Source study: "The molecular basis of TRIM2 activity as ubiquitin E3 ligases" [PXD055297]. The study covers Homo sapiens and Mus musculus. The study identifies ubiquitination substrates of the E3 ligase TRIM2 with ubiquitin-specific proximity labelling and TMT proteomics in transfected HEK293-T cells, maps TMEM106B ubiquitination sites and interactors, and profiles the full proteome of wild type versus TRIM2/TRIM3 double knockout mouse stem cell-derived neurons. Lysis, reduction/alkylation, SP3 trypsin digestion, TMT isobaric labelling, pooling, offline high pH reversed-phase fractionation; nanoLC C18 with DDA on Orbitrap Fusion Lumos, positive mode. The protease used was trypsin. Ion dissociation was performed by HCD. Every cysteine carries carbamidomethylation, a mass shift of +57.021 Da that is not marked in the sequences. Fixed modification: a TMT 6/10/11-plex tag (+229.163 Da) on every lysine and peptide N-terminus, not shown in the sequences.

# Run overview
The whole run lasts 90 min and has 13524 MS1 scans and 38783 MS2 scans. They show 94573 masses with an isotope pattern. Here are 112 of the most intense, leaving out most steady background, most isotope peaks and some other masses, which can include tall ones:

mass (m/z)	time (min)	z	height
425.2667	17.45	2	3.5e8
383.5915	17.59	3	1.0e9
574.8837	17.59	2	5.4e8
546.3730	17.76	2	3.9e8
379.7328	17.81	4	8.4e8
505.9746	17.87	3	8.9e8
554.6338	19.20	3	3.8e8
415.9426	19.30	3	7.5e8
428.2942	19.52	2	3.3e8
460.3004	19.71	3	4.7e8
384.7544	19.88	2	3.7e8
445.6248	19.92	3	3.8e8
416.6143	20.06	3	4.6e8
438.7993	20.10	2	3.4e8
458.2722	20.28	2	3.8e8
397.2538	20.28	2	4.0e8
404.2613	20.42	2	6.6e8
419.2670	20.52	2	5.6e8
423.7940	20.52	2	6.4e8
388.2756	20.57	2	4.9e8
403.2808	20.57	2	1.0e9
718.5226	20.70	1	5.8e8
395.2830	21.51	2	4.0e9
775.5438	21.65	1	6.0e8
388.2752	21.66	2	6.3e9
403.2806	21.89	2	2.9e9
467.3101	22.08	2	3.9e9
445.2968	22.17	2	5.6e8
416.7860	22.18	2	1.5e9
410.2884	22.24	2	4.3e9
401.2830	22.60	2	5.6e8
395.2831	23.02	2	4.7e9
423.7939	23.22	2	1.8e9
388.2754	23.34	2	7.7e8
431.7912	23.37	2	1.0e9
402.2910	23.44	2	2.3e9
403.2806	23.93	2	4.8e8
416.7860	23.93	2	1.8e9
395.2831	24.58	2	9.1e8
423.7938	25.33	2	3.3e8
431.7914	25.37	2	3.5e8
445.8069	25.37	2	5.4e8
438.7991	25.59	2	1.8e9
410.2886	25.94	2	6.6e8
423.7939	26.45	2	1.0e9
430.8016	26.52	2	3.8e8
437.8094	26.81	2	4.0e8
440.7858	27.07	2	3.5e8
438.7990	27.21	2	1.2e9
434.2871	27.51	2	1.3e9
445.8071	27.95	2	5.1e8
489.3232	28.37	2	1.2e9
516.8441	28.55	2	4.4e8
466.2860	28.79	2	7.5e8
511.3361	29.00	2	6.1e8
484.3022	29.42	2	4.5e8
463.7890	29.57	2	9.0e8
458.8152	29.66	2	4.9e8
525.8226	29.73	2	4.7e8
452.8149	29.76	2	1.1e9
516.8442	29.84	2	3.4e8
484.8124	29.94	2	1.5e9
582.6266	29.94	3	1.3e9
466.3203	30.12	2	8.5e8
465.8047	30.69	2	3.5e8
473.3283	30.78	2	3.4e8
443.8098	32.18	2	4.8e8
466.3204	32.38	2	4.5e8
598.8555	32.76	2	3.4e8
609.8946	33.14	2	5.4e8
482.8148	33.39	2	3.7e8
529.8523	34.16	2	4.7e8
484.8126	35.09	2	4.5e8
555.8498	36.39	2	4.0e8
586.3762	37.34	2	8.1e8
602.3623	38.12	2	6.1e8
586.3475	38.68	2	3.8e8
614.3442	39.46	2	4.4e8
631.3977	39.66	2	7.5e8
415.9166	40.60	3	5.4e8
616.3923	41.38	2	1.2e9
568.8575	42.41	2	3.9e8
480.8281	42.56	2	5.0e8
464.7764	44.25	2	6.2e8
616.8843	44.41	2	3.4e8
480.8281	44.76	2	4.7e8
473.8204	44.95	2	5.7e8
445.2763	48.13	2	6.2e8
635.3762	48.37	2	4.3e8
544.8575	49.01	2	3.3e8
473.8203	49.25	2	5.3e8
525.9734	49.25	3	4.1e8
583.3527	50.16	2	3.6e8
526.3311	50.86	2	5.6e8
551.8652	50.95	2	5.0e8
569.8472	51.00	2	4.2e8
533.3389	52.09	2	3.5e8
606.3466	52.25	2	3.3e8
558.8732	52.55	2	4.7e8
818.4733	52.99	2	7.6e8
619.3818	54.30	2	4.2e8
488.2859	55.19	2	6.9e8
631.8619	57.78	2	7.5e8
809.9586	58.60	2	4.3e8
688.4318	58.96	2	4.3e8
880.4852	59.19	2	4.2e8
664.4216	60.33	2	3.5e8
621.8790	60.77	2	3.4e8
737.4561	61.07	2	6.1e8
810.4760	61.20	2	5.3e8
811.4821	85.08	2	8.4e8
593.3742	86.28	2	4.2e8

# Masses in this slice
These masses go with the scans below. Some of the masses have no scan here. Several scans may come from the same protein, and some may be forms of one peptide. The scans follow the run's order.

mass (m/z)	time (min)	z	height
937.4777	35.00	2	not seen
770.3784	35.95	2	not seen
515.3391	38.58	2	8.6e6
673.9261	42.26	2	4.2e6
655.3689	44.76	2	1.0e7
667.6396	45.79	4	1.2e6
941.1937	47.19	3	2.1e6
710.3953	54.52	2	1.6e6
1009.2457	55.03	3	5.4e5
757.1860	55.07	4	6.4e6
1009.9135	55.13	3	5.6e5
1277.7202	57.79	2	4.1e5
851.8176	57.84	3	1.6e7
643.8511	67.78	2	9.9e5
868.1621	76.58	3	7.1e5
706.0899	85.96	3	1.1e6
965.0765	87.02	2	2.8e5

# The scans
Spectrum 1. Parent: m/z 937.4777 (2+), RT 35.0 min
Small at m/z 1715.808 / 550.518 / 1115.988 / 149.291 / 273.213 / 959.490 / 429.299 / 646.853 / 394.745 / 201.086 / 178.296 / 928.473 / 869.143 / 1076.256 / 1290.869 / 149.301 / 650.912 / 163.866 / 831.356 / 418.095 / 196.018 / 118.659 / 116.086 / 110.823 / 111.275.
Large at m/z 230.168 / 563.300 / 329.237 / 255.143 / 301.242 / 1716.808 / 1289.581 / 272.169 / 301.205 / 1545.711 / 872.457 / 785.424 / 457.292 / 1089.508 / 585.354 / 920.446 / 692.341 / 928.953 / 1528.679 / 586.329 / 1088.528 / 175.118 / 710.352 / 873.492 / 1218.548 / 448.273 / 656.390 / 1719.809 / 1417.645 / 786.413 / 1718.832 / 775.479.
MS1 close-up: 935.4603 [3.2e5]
Candidate: VQQAESSEAESNLPR
Conf.: confident, 99%
Other possibilities: none
Assignments:
tag ion	230.168
b1	329.237
y2-NH3	255.143
a1	301.242
y12	1289.581
y2	272.169
y14	1545.711
b6	872.457
b5	785.424
b2	457.292
y10	1089.508
b3	585.354
parent-NH3++	928.953
y14-NH3	1528.679
y5	586.329
b8	1088.528
y1	175.118
y11	1218.548
b4	656.390
y13	1417.645
y7	786.413
b7	959.490
a2	429.299
int AE	201.086
parent-H2O++	928.473

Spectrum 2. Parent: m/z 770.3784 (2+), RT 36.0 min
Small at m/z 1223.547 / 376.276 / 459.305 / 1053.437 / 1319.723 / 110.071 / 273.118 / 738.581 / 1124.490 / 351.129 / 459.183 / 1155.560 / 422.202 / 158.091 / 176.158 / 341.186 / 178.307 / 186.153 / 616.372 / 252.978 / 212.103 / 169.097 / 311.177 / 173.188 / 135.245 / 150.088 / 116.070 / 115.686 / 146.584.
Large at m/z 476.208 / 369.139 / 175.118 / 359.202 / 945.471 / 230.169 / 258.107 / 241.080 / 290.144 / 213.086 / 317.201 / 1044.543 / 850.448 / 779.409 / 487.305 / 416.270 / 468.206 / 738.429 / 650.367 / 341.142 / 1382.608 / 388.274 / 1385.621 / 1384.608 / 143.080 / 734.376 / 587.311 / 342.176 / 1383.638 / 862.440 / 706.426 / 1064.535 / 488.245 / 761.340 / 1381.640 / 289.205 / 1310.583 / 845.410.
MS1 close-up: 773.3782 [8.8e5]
Candidate: SVAYEAVDGEDR
Conf.: confident, 99%
Other possibilities: none
Assignments:
y4	476.208
y1	175.118
tag ion	230.169
y2	290.144
b1	317.201
b6	850.448
b5	779.409
b3	487.305
b2	416.270
b4	650.367
a2	388.274
b8	1064.535
y7	761.340
a1	289.205
y11	1223.547
a3	459.305
y9	1053.437
y2-NH3	273.118
y10	1124.490
y4-NH3	459.183
y1-NH3	158.091

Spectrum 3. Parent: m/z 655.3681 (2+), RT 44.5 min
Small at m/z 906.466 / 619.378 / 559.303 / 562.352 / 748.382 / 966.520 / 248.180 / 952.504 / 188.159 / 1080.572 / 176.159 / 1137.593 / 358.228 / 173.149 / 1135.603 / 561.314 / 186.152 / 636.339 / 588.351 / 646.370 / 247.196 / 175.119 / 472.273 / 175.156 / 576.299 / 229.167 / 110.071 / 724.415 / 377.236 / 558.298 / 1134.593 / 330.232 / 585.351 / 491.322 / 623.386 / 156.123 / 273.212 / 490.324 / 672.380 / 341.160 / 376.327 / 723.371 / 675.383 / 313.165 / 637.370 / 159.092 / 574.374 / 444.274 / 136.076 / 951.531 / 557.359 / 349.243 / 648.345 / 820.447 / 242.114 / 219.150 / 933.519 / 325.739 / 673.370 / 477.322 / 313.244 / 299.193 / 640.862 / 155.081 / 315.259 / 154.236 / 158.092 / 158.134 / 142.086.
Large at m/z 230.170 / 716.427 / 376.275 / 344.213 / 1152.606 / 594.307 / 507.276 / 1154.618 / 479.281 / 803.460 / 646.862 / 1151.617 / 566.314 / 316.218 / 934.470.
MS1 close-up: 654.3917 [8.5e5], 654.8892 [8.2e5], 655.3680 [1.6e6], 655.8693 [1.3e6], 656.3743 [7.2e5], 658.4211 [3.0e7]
Candidate: NYSPGWK
Conf.: confident, 99%
Other possibilities: none
Assignments:
tag ion	230.170
y4	716.427
y1	376.275
b1	344.213
b3	594.307
b2	507.276
a2	479.281
y5	803.460
a3	566.314
a1	316.218
y3	619.378
y2	562.352
b5	748.382
y6	966.520
b3-H2O	576.299
int PGW	341.160
W immonium	159.092
Y immonium	136.076
int SPG	242.114
int PG	155.081

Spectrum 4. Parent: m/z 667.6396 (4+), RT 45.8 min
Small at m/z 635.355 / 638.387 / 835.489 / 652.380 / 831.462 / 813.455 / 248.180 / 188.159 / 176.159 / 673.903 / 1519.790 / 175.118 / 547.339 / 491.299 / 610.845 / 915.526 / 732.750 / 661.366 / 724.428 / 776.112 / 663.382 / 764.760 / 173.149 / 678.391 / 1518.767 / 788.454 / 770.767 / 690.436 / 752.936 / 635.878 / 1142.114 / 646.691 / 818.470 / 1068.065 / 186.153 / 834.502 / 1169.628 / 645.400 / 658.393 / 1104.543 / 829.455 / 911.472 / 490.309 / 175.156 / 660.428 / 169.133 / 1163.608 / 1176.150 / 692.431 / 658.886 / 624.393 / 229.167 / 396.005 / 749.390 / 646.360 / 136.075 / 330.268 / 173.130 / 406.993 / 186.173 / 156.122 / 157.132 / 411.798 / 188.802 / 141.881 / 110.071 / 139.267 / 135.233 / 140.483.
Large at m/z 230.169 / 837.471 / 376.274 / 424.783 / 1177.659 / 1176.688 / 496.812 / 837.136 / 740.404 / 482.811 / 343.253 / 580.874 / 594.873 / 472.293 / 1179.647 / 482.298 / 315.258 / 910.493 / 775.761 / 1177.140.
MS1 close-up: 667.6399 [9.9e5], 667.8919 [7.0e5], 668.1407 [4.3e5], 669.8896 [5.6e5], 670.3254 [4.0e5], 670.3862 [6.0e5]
Candidate: IEYKPVSATGAEDKDK
Conf.: confident, 99%
Other possibilities: none
Assignments:
tag ion	230.169
y1	376.274
y3++	424.783
b4++	496.812
y10++	740.404
b1	343.253
b6++	594.873
b2	472.293
y4++	482.298
a1	315.258
b13++	910.493
y15+++	775.761
b3	635.355
b7++	638.387
b8++	673.903
y2	491.299
y7++	610.845
y14+++	732.750
y8++	661.366
b9++	724.428
parent-NH3++++	663.382
b15+++	764.760
y13+++	678.391
b11++	788.454
b10++	752.936
y12-H2O++	829.455
Y immonium	136.075

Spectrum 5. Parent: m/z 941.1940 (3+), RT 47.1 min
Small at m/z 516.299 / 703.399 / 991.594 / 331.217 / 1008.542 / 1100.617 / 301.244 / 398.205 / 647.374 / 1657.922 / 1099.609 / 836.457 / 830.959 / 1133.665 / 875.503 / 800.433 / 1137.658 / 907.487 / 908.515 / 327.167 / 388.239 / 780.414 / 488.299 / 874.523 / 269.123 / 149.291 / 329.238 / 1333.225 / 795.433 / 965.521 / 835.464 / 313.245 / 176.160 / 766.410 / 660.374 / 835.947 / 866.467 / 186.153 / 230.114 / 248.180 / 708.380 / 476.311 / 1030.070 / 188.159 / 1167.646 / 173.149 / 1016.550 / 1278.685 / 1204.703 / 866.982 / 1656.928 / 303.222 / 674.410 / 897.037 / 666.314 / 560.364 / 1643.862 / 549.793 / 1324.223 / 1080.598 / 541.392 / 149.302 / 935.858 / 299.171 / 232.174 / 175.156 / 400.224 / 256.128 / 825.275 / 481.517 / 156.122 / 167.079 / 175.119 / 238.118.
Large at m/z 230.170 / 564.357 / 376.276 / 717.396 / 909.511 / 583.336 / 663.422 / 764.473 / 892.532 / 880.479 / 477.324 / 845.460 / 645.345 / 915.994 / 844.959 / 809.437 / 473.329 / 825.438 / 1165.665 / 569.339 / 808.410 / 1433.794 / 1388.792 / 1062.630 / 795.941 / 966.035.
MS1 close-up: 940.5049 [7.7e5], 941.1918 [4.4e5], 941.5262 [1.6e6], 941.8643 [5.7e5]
Candidate: TGQEYKPGNPSAAAVQTVSTK
Conf.: confident, 99%
Other possibilities: none
Assignments:
tag ion	230.170
y3	564.357
y1	376.276
b9++	717.396
b6++	583.336
y4	663.422
y5	764.473
y6	892.532
b13++	880.479
y2	477.324
b12++ 13C	845.460
b4	645.345
b14++	915.994
b12++	844.959
b11++	809.437
b6	1165.665
b5	808.410
b9	1433.794
y12	1388.792
y8	1062.630
b3	516.299
y7	991.594
b1	331.217
int PSAAA	398.205
y15 13C	1657.922
b12-NH3++	836.457
y9	1133.665
y6-NH3	875.503
b11-H2O++	800.433
b14-NH3++	907.487
int PSAA	327.167
b2	388.239
a5	780.414
a3	488.299
y6-H2O	874.523
int PGN	269.123
b15++	965.521
b8++	660.374
b12-H2O++	835.947
int QT	230.114
b9-H2O++	708.380
y10	1204.703
y15	1656.928
a1	303.222
y17-NH3++	1080.598
int AVQ	299.171
int PSA	256.128
int PSA-H2O	238.118

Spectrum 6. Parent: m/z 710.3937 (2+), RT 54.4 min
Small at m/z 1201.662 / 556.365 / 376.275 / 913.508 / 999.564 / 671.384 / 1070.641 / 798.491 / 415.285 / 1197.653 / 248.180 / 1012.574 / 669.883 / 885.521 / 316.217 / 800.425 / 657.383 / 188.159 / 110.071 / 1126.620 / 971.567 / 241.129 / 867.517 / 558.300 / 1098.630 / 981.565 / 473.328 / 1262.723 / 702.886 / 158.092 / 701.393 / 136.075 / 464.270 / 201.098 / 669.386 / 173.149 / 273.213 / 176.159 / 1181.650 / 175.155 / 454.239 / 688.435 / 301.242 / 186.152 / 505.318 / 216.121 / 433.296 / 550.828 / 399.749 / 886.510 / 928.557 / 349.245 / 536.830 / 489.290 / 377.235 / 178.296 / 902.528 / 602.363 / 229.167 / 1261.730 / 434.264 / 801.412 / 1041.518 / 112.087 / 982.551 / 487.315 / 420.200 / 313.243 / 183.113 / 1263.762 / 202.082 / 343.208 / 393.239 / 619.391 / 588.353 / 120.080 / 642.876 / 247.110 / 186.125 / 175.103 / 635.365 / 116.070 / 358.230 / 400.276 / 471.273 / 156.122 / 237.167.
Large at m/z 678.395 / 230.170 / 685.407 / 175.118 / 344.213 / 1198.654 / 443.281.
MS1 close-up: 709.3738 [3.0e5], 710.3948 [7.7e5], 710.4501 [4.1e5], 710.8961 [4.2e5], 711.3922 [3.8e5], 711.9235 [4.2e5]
Candidate: NVLELSNVM[+15.9949]R
Conf.: confident, 99%
Other possibilities: none
Assignments:
parent-CH4SO++	678.395
tag ion	230.170
b4	685.407
y1	175.118
b1	344.213
b2	443.281
b3	556.365
y8-CH4SO	913.508
b7	999.564
y6-CH4SO	671.384
a8	1070.641
b5	798.491
a2	415.285
y9-CH4SO	1012.574
b6	885.521
a1	316.217
y7-CH4SO	800.425
a7	971.567
b6-H2O	867.517
y5-CH4SO	558.300
b8	1098.630
y1-NH3	158.092
parent-H2O++	701.393
R-NH3 immonium	112.087

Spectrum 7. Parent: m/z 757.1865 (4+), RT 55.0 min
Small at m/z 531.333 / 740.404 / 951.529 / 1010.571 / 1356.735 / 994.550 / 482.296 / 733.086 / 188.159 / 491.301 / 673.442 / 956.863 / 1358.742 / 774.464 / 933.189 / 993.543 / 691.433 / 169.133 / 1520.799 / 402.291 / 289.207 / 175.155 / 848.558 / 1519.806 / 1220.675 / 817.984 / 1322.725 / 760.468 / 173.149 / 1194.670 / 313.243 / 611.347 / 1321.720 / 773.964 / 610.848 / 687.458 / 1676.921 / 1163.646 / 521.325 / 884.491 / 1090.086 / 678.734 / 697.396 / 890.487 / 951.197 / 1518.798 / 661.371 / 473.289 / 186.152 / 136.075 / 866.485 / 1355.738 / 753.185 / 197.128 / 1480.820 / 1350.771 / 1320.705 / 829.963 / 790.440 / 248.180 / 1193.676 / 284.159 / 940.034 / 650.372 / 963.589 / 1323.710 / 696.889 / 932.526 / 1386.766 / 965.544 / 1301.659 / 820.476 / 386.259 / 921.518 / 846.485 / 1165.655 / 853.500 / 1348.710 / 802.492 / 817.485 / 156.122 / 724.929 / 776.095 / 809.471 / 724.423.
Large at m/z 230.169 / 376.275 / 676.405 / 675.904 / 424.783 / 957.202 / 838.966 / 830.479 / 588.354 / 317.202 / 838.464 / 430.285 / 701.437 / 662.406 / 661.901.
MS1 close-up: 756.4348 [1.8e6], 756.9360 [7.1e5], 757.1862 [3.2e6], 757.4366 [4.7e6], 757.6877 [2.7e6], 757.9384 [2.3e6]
Against scan 4, the neutral mass is about 358.19 Da heavier. The peaks in common include that scan's y1, y2, y3++, y4++, y7++, y8++ and y10++. Shifted by that mass, divided by the ion's charge: that scan's b1 to 701.437 (b5 here), b2 to 830.479 (b6 here), b3 to 993.543 (b7 here), b4++ to 675.904 (b8++ here), b6++ to 773.964 (b10++ here).
Candidate: SLTGIEYKPVSATGAEDKDK
Conf.: confident, 99%
Other possibilities: none
Assignments:
tag ion	230.169
y1	376.275
b8++ 13C	676.405
b8++	675.904
y3++	424.783
y12++ 13C	838.966
b6	830.479
b4	588.354
b1	317.202
y12++	838.464
b2	430.285
b5	701.437
b3	531.333
y10++	740.404
b7 13C	994.550
y4++	482.296
y2	491.301
a5	673.442
b10++ 13C	774.464
b7	993.543
a2	402.291
a1	289.207
y3	848.558
y7	1220.675
y7++ 13C	611.347
b10++	773.964
y7++	610.848
y9++ 13C	697.396
y8++	661.371
y2-H2O	473.289
Y immonium	136.075
int PVS	284.159
int EYK	650.372
y4	963.589
y9++	696.889
a7	965.544
b11++	817.485
b9++ 13C	724.929
b9++	724.423

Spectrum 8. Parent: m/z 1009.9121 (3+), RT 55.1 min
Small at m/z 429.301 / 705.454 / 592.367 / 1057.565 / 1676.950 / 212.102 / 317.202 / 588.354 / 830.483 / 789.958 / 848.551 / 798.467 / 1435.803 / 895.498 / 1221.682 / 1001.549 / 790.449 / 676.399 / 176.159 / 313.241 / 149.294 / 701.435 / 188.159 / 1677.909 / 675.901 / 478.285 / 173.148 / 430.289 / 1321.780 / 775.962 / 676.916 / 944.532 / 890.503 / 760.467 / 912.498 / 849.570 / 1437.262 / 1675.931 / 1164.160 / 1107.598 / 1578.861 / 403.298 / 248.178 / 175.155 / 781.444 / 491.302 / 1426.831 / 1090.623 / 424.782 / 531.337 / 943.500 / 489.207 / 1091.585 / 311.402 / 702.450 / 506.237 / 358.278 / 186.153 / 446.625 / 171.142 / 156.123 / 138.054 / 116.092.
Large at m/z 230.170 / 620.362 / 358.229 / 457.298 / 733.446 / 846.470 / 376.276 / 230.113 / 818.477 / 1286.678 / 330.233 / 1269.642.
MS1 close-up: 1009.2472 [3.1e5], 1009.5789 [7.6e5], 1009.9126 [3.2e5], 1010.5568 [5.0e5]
Candidate: SLTGIEYKPVSATGAEDKDK with an M+2 precursor
Conf.: fairly confident, 90%
Other possibilities: none
Assignments:
tag ion	230.170
y1	376.276
b1	317.202
b4	588.354
b6	830.483
y3	848.551
b8++ 13C	676.399
b5	701.435
b8++	675.901
b2	430.289
y12	1675.931
y11	1578.861
y2	491.302
y3++	424.782
b3	531.337

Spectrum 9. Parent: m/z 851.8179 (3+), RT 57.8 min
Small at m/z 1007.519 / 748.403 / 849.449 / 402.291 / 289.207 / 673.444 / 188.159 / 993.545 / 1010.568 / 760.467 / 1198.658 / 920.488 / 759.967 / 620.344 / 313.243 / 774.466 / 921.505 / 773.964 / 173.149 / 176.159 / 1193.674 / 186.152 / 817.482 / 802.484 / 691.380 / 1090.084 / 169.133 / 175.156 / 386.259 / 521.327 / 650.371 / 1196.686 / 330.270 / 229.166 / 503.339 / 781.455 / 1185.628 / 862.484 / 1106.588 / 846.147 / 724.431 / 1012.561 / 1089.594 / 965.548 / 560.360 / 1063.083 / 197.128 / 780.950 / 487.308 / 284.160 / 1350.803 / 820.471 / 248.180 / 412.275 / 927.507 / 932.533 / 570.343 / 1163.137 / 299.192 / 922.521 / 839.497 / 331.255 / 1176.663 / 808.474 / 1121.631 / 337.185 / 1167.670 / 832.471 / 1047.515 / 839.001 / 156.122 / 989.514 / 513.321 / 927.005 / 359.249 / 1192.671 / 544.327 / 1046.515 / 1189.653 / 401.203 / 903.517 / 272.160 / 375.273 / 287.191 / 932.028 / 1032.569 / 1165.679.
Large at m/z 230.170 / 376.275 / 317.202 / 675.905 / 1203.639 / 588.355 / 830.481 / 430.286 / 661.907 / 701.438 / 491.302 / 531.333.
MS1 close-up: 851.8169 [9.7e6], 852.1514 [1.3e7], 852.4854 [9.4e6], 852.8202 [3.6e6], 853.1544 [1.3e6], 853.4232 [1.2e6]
Compared with scan 7, the neutral mass is about 472.29 Da lighter. Shared peaks include that scan's b6, b7, b8++, b9++, b10++, b11++, y1 and y2. Moved by the same mass: scan 7's y7 to 748.403 (y5 here).
Candidate: SLTGIEYKPVSATGAEDK
Conf.: confident, 99%
Other possibilities: none
Assignments:
tag ion	230.170
y1	376.275
b1	317.202
b8++	675.905
y10	1203.639
b4	588.355
b6	830.481
b2	430.286
b5	701.438
y2	491.302
b3	531.333
y8	1007.519
y5	748.403
y6	849.449
a2	402.291
a1	289.207
a5	673.444
b7	993.545
y7	920.488
y3	620.344
b10++ 13C	774.466
b10++	773.964
b11++	817.482
a6	802.484
y4	691.380
int PV-CO	169.133
int YK	521.327
int EYK	650.371
a3	503.339
y11++ 13C	781.455
y10-H2O	1185.628
y12++	862.484
y9	1106.588
parent-NH3+++	846.147
b9++	724.431
b17++	1089.594
a7	965.548
a4	560.360
int PV	197.128
y11++	780.950
int PVS	284.160
b8	1350.803
b2-H2O	412.275
y13++ 13C	927.507
b14++ 13C	932.533
b4-H2O	570.343
b11-H2O++	808.474
y4-H2O++	337.185
y8-H2O	989.514
b3-H2O	513.321
y13++	927.005
y1-NH3	359.249
int TGIE	401.203
b13++	903.517
int LTG	272.160
b14++	932.028

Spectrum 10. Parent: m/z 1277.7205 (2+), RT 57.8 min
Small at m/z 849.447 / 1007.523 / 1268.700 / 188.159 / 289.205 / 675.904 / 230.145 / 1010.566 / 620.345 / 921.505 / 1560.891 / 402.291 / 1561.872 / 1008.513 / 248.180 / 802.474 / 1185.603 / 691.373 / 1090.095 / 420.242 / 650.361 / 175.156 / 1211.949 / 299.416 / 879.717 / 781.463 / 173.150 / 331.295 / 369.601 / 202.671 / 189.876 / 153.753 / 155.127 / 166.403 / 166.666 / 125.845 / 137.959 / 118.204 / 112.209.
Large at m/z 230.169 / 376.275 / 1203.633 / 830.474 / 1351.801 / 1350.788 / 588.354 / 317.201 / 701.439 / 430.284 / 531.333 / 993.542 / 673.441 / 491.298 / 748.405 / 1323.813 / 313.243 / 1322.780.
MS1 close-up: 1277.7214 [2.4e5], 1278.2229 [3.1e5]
Candidate: SLTGIEYKPVSATGAEDK with an M+1 precursor
Conf.: confident, 99%
Other possibilities: none
Assignments:
tag ion	230.169
y1	376.275
y10	1203.633
b6	830.474
b8 13C	1351.801
b8	1350.788
b4	588.354
b1	317.201
b5	701.439
b2	430.284
b3	531.333
b7	993.542
a5	673.441
y2	491.298
y5	748.405
y6	849.447
y8	1007.523
parent-NH3++	1268.700
a1	289.205
y3	620.345
y11	1560.891
a2	402.291
y4	691.373

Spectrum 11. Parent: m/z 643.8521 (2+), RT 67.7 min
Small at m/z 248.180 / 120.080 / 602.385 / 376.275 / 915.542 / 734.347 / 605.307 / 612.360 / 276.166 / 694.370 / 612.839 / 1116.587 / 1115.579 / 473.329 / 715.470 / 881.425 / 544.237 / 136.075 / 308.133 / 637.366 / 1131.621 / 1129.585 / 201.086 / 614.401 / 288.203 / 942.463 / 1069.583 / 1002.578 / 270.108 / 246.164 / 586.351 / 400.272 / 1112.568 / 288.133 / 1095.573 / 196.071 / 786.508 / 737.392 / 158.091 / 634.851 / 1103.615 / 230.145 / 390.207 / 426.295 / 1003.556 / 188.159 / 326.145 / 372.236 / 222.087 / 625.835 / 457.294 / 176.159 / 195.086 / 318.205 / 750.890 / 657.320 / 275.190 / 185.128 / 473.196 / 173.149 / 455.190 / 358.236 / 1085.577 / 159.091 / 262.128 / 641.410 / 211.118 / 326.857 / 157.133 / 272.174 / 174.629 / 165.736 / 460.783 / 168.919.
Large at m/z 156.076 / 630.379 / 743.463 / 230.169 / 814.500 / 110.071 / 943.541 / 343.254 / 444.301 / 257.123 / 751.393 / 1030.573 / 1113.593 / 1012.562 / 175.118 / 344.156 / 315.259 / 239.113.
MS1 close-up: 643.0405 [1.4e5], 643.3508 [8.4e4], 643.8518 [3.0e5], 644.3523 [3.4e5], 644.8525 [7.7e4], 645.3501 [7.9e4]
Candidate: ITWLAESTH
Conf.: confident, 99%
Other possibilities: none
Assignments:
y1	156.076
b3	630.379
b4	743.463
tag ion	230.169
b5	814.500
H immonium	110.071
b6	943.541
b1	343.254
b2	444.301
y2	257.123
b7	1030.573
b7-H2O	1012.562
y3	344.156
a1	315.259
y2-H2O	239.113
a3	602.385
a6	915.542
a4	715.470
y5	544.237
b8	1131.621
int AE	201.086
a7	1002.578
int TW	288.133
a5	786.508
y3-H2O	326.145
y6	657.320
int LA	185.128
y4	473.196
y4-H2O	455.190
W immonium	159.091
int LA-CO	157.133

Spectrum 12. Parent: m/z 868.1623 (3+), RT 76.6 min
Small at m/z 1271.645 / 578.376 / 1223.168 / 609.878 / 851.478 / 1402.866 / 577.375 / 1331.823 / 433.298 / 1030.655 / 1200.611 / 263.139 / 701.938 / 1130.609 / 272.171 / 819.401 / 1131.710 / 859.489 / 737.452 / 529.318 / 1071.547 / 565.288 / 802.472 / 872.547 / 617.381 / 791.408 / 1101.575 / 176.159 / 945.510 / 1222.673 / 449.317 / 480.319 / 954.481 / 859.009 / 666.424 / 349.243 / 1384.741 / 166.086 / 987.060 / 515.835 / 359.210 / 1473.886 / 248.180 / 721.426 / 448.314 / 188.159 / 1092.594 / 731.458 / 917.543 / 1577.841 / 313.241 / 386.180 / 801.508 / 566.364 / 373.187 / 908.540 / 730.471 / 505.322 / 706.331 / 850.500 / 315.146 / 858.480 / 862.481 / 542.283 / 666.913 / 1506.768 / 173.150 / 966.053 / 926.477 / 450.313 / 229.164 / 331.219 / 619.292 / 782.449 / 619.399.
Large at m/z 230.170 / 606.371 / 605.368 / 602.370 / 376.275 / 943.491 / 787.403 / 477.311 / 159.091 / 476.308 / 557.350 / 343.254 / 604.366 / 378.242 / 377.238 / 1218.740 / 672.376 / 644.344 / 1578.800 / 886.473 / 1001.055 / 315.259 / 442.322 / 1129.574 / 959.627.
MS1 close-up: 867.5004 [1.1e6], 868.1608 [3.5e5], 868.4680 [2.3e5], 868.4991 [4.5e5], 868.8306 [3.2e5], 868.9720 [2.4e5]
Candidate: IVDDDVGWAAISTAKPEK
Conf.: confident, 99%
Other possibilities: none
Assignments:
tag ion	230.170
y3	602.370
y1	376.275
b7	943.491
b5	787.403
W immonium	159.091
b3	557.350
b1	343.254
y7	1218.740
b4	672.376
b6	886.473
b15++	1001.055
a1	315.259
b2	442.322
b8	1129.574
y4	959.627
b10	1271.645
y7++	609.878
y9	1402.866
y8	1331.823
y5	1030.655
b9	1200.611
y9++	701.938
y17++	1130.609
y6	1131.710
y10++	737.452
int STAK	617.381
a8	1101.575
y4++	480.319
y12++	859.009
y8++	666.424
b11	1384.741
y5++	515.835
y10	1473.886
int GWAA	386.180
y6++	566.364
y13++	908.540
y2	505.322
y12-NH3++	850.500
int GWA	315.146
a6	858.480
parent-NH3+++	862.481
y14++	966.053

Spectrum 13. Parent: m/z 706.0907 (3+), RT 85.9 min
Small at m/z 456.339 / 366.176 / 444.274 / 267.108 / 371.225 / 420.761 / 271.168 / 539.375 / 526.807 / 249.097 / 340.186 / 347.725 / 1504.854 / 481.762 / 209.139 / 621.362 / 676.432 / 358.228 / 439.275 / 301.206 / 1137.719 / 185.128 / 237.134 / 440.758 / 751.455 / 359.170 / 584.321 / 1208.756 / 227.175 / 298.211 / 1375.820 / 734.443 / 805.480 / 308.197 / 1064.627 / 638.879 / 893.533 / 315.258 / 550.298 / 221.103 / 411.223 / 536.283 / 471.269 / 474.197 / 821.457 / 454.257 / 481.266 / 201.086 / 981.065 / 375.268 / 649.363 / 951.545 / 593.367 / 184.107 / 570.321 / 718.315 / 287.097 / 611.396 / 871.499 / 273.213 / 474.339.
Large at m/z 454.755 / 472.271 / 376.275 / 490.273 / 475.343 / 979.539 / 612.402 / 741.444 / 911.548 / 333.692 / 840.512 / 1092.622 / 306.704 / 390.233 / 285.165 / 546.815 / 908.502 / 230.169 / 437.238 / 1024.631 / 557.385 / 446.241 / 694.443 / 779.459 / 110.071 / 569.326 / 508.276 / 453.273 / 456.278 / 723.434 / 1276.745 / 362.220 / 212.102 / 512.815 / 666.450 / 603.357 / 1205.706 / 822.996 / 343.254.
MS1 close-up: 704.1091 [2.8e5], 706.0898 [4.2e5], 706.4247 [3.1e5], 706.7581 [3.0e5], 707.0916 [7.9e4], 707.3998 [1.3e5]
Candidate: AGNPPLEALLAVEHVK
Conf.: confident, 99%
Other possibilities: none
Assignments:
b3	472.271
y1	376.275
y2	475.343
b8	979.539
y3	612.402
y4	741.444
y6	911.548
y5	840.512
b9	1092.622
y3++	306.704
b7	908.502
tag ion	230.169
int PPLE	437.238
y7	1024.631
b6	779.459
H immonium	110.071
b4	569.326
int PPLEA	508.276
y6++	456.278
y4-H2O	723.434
b11	1276.745
y4-H2O++	362.220
int NP	212.102
y7++	512.815
b10	1205.706
y13++	822.996
int VEH	366.176
a3	444.274
int EH	267.108
y4++	371.225
y5++	420.761
int EH-H2O	249.097
int PLE	340.186
b13	1504.854
int HV-CO	209.139
int PPLEAL	621.362
b2	358.228
b1	301.206
y8	1137.719
int AL	185.128
int HV	237.134
y9	1208.756
int LL	227.175
int ALL	298.211
b12	1375.820
int PPL	308.197
a9	1064.627
y6-H2O	893.533
int PLEA	411.223
b14++	821.457
b3-H2O	454.257
int EA	201.086
a8	951.545
int NP-CO	184.107
y14-NH3++	871.499
a1	273.213

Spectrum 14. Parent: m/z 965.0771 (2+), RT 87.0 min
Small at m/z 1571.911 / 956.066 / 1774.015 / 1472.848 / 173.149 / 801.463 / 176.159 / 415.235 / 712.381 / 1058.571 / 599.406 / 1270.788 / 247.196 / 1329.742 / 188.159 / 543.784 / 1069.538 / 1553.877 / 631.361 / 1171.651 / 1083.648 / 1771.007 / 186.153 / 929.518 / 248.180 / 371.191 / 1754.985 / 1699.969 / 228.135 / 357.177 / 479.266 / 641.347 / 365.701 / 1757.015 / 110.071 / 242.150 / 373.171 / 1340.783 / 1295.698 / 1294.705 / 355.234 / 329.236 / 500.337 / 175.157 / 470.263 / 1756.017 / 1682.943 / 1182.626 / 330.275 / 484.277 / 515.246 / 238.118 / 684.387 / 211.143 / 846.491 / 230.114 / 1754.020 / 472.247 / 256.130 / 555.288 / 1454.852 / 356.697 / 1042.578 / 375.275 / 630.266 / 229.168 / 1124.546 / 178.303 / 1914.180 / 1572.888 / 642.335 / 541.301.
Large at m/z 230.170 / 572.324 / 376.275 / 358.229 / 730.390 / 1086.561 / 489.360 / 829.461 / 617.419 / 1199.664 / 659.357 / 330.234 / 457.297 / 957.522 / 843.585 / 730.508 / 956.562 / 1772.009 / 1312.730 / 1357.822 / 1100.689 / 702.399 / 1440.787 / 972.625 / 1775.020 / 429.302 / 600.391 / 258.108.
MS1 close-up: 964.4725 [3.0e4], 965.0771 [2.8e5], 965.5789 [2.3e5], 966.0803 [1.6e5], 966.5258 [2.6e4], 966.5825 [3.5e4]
Candidate: QVDSAVQELLQLK
Conf.: confident, 99%
Other possibilities: none
Assignments:
tag ion	230.170
b3	572.324
y1	376.275
b1	358.229
b5	730.390
b8	1086.561
y2	489.360
b6	829.461
y3	617.419
b4	659.357
a1	330.234
b2	457.297
b7	957.522
y5	843.585
y4	730.508
parent-NH3++	956.562
b10	1312.730
y10	1357.822
y7	1100.689
a5	702.399
b11	1440.787
y6	972.625
a2	429.302
int QE	258.108
y12	1571.911
parent-H2O++	956.066
y11	1472.848
a6	801.463
b5-H2O	712.381
a8	1058.571
y3-H2O	599.406
y9	1270.788
b8-NH3	1069.538
b12	1553.877
a4	631.361
int QEL	371.191
int VQ	228.135
int VQE	357.177
b4-H2O	641.347
int LQ	242.150
int VDSA	373.171
b10-NH3	1295.698
int LLQ	355.234
int VQEL	470.263
b9-NH3	1182.626
int QELL	484.277
int QE-CO	230.114
y11-H2O	1454.852
b4-NH3	642.335

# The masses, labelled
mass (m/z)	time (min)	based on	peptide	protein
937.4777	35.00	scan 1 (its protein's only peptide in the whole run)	VQQAESSEAESNLPR	Sox11 (rests on one peptide)
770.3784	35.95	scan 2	SVAYEAVDGEDR	Ptprf
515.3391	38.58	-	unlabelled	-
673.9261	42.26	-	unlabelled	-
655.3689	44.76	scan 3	NYSPGWK	Eprs1
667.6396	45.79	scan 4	IEYKPVSATGAEDKDK	Eprs1
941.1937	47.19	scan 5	TGQEYKPGNPSAAAVQTVSTK	Eprs1
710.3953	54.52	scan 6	NVLELSNVM[+15.9949]R	Ptprf
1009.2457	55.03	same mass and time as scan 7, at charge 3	SLTGIEYKPVSATGAEDKDK	Eprs1
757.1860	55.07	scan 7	SLTGIEYKPVSATGAEDKDK	Eprs1
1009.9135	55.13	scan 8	SLTGIEYKPVSATGAEDKDK with an M+2 precursor	Eprs1
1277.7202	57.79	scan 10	SLTGIEYKPVSATGAEDK with an M+1 precursor	Eprs1
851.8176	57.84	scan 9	SLTGIEYKPVSATGAEDK	Eprs1
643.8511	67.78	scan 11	ITWLAESTH	Eprs1
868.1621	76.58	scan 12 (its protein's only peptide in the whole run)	IVDDDVGWAAISTAKPEK	Bud13 (rests on one peptide)
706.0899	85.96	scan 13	AGNPPLEALLAVEHVK	Eprs1
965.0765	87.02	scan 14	QVDSAVQELLQLK	Eprs1

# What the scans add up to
- Scans 2 and 6: 2 peptides of Receptor-type tyrosine-protein phosphatase F (Ptprf, A2A8L5). These scans cover residues 283-292 and 643-654 of its 1898 residues.
- Scans 3, 4, 5, 7, 8, 9, 10, 11, 13 and 14: 8 peptides of Bifunctional glutamate/proline--tRNA ligase (Eprs1, Q8CGC7). These scans cover residues 10-25, 607-615, 795-815, 927-939, 944-963 and 1348-1354 of its 1512 residues.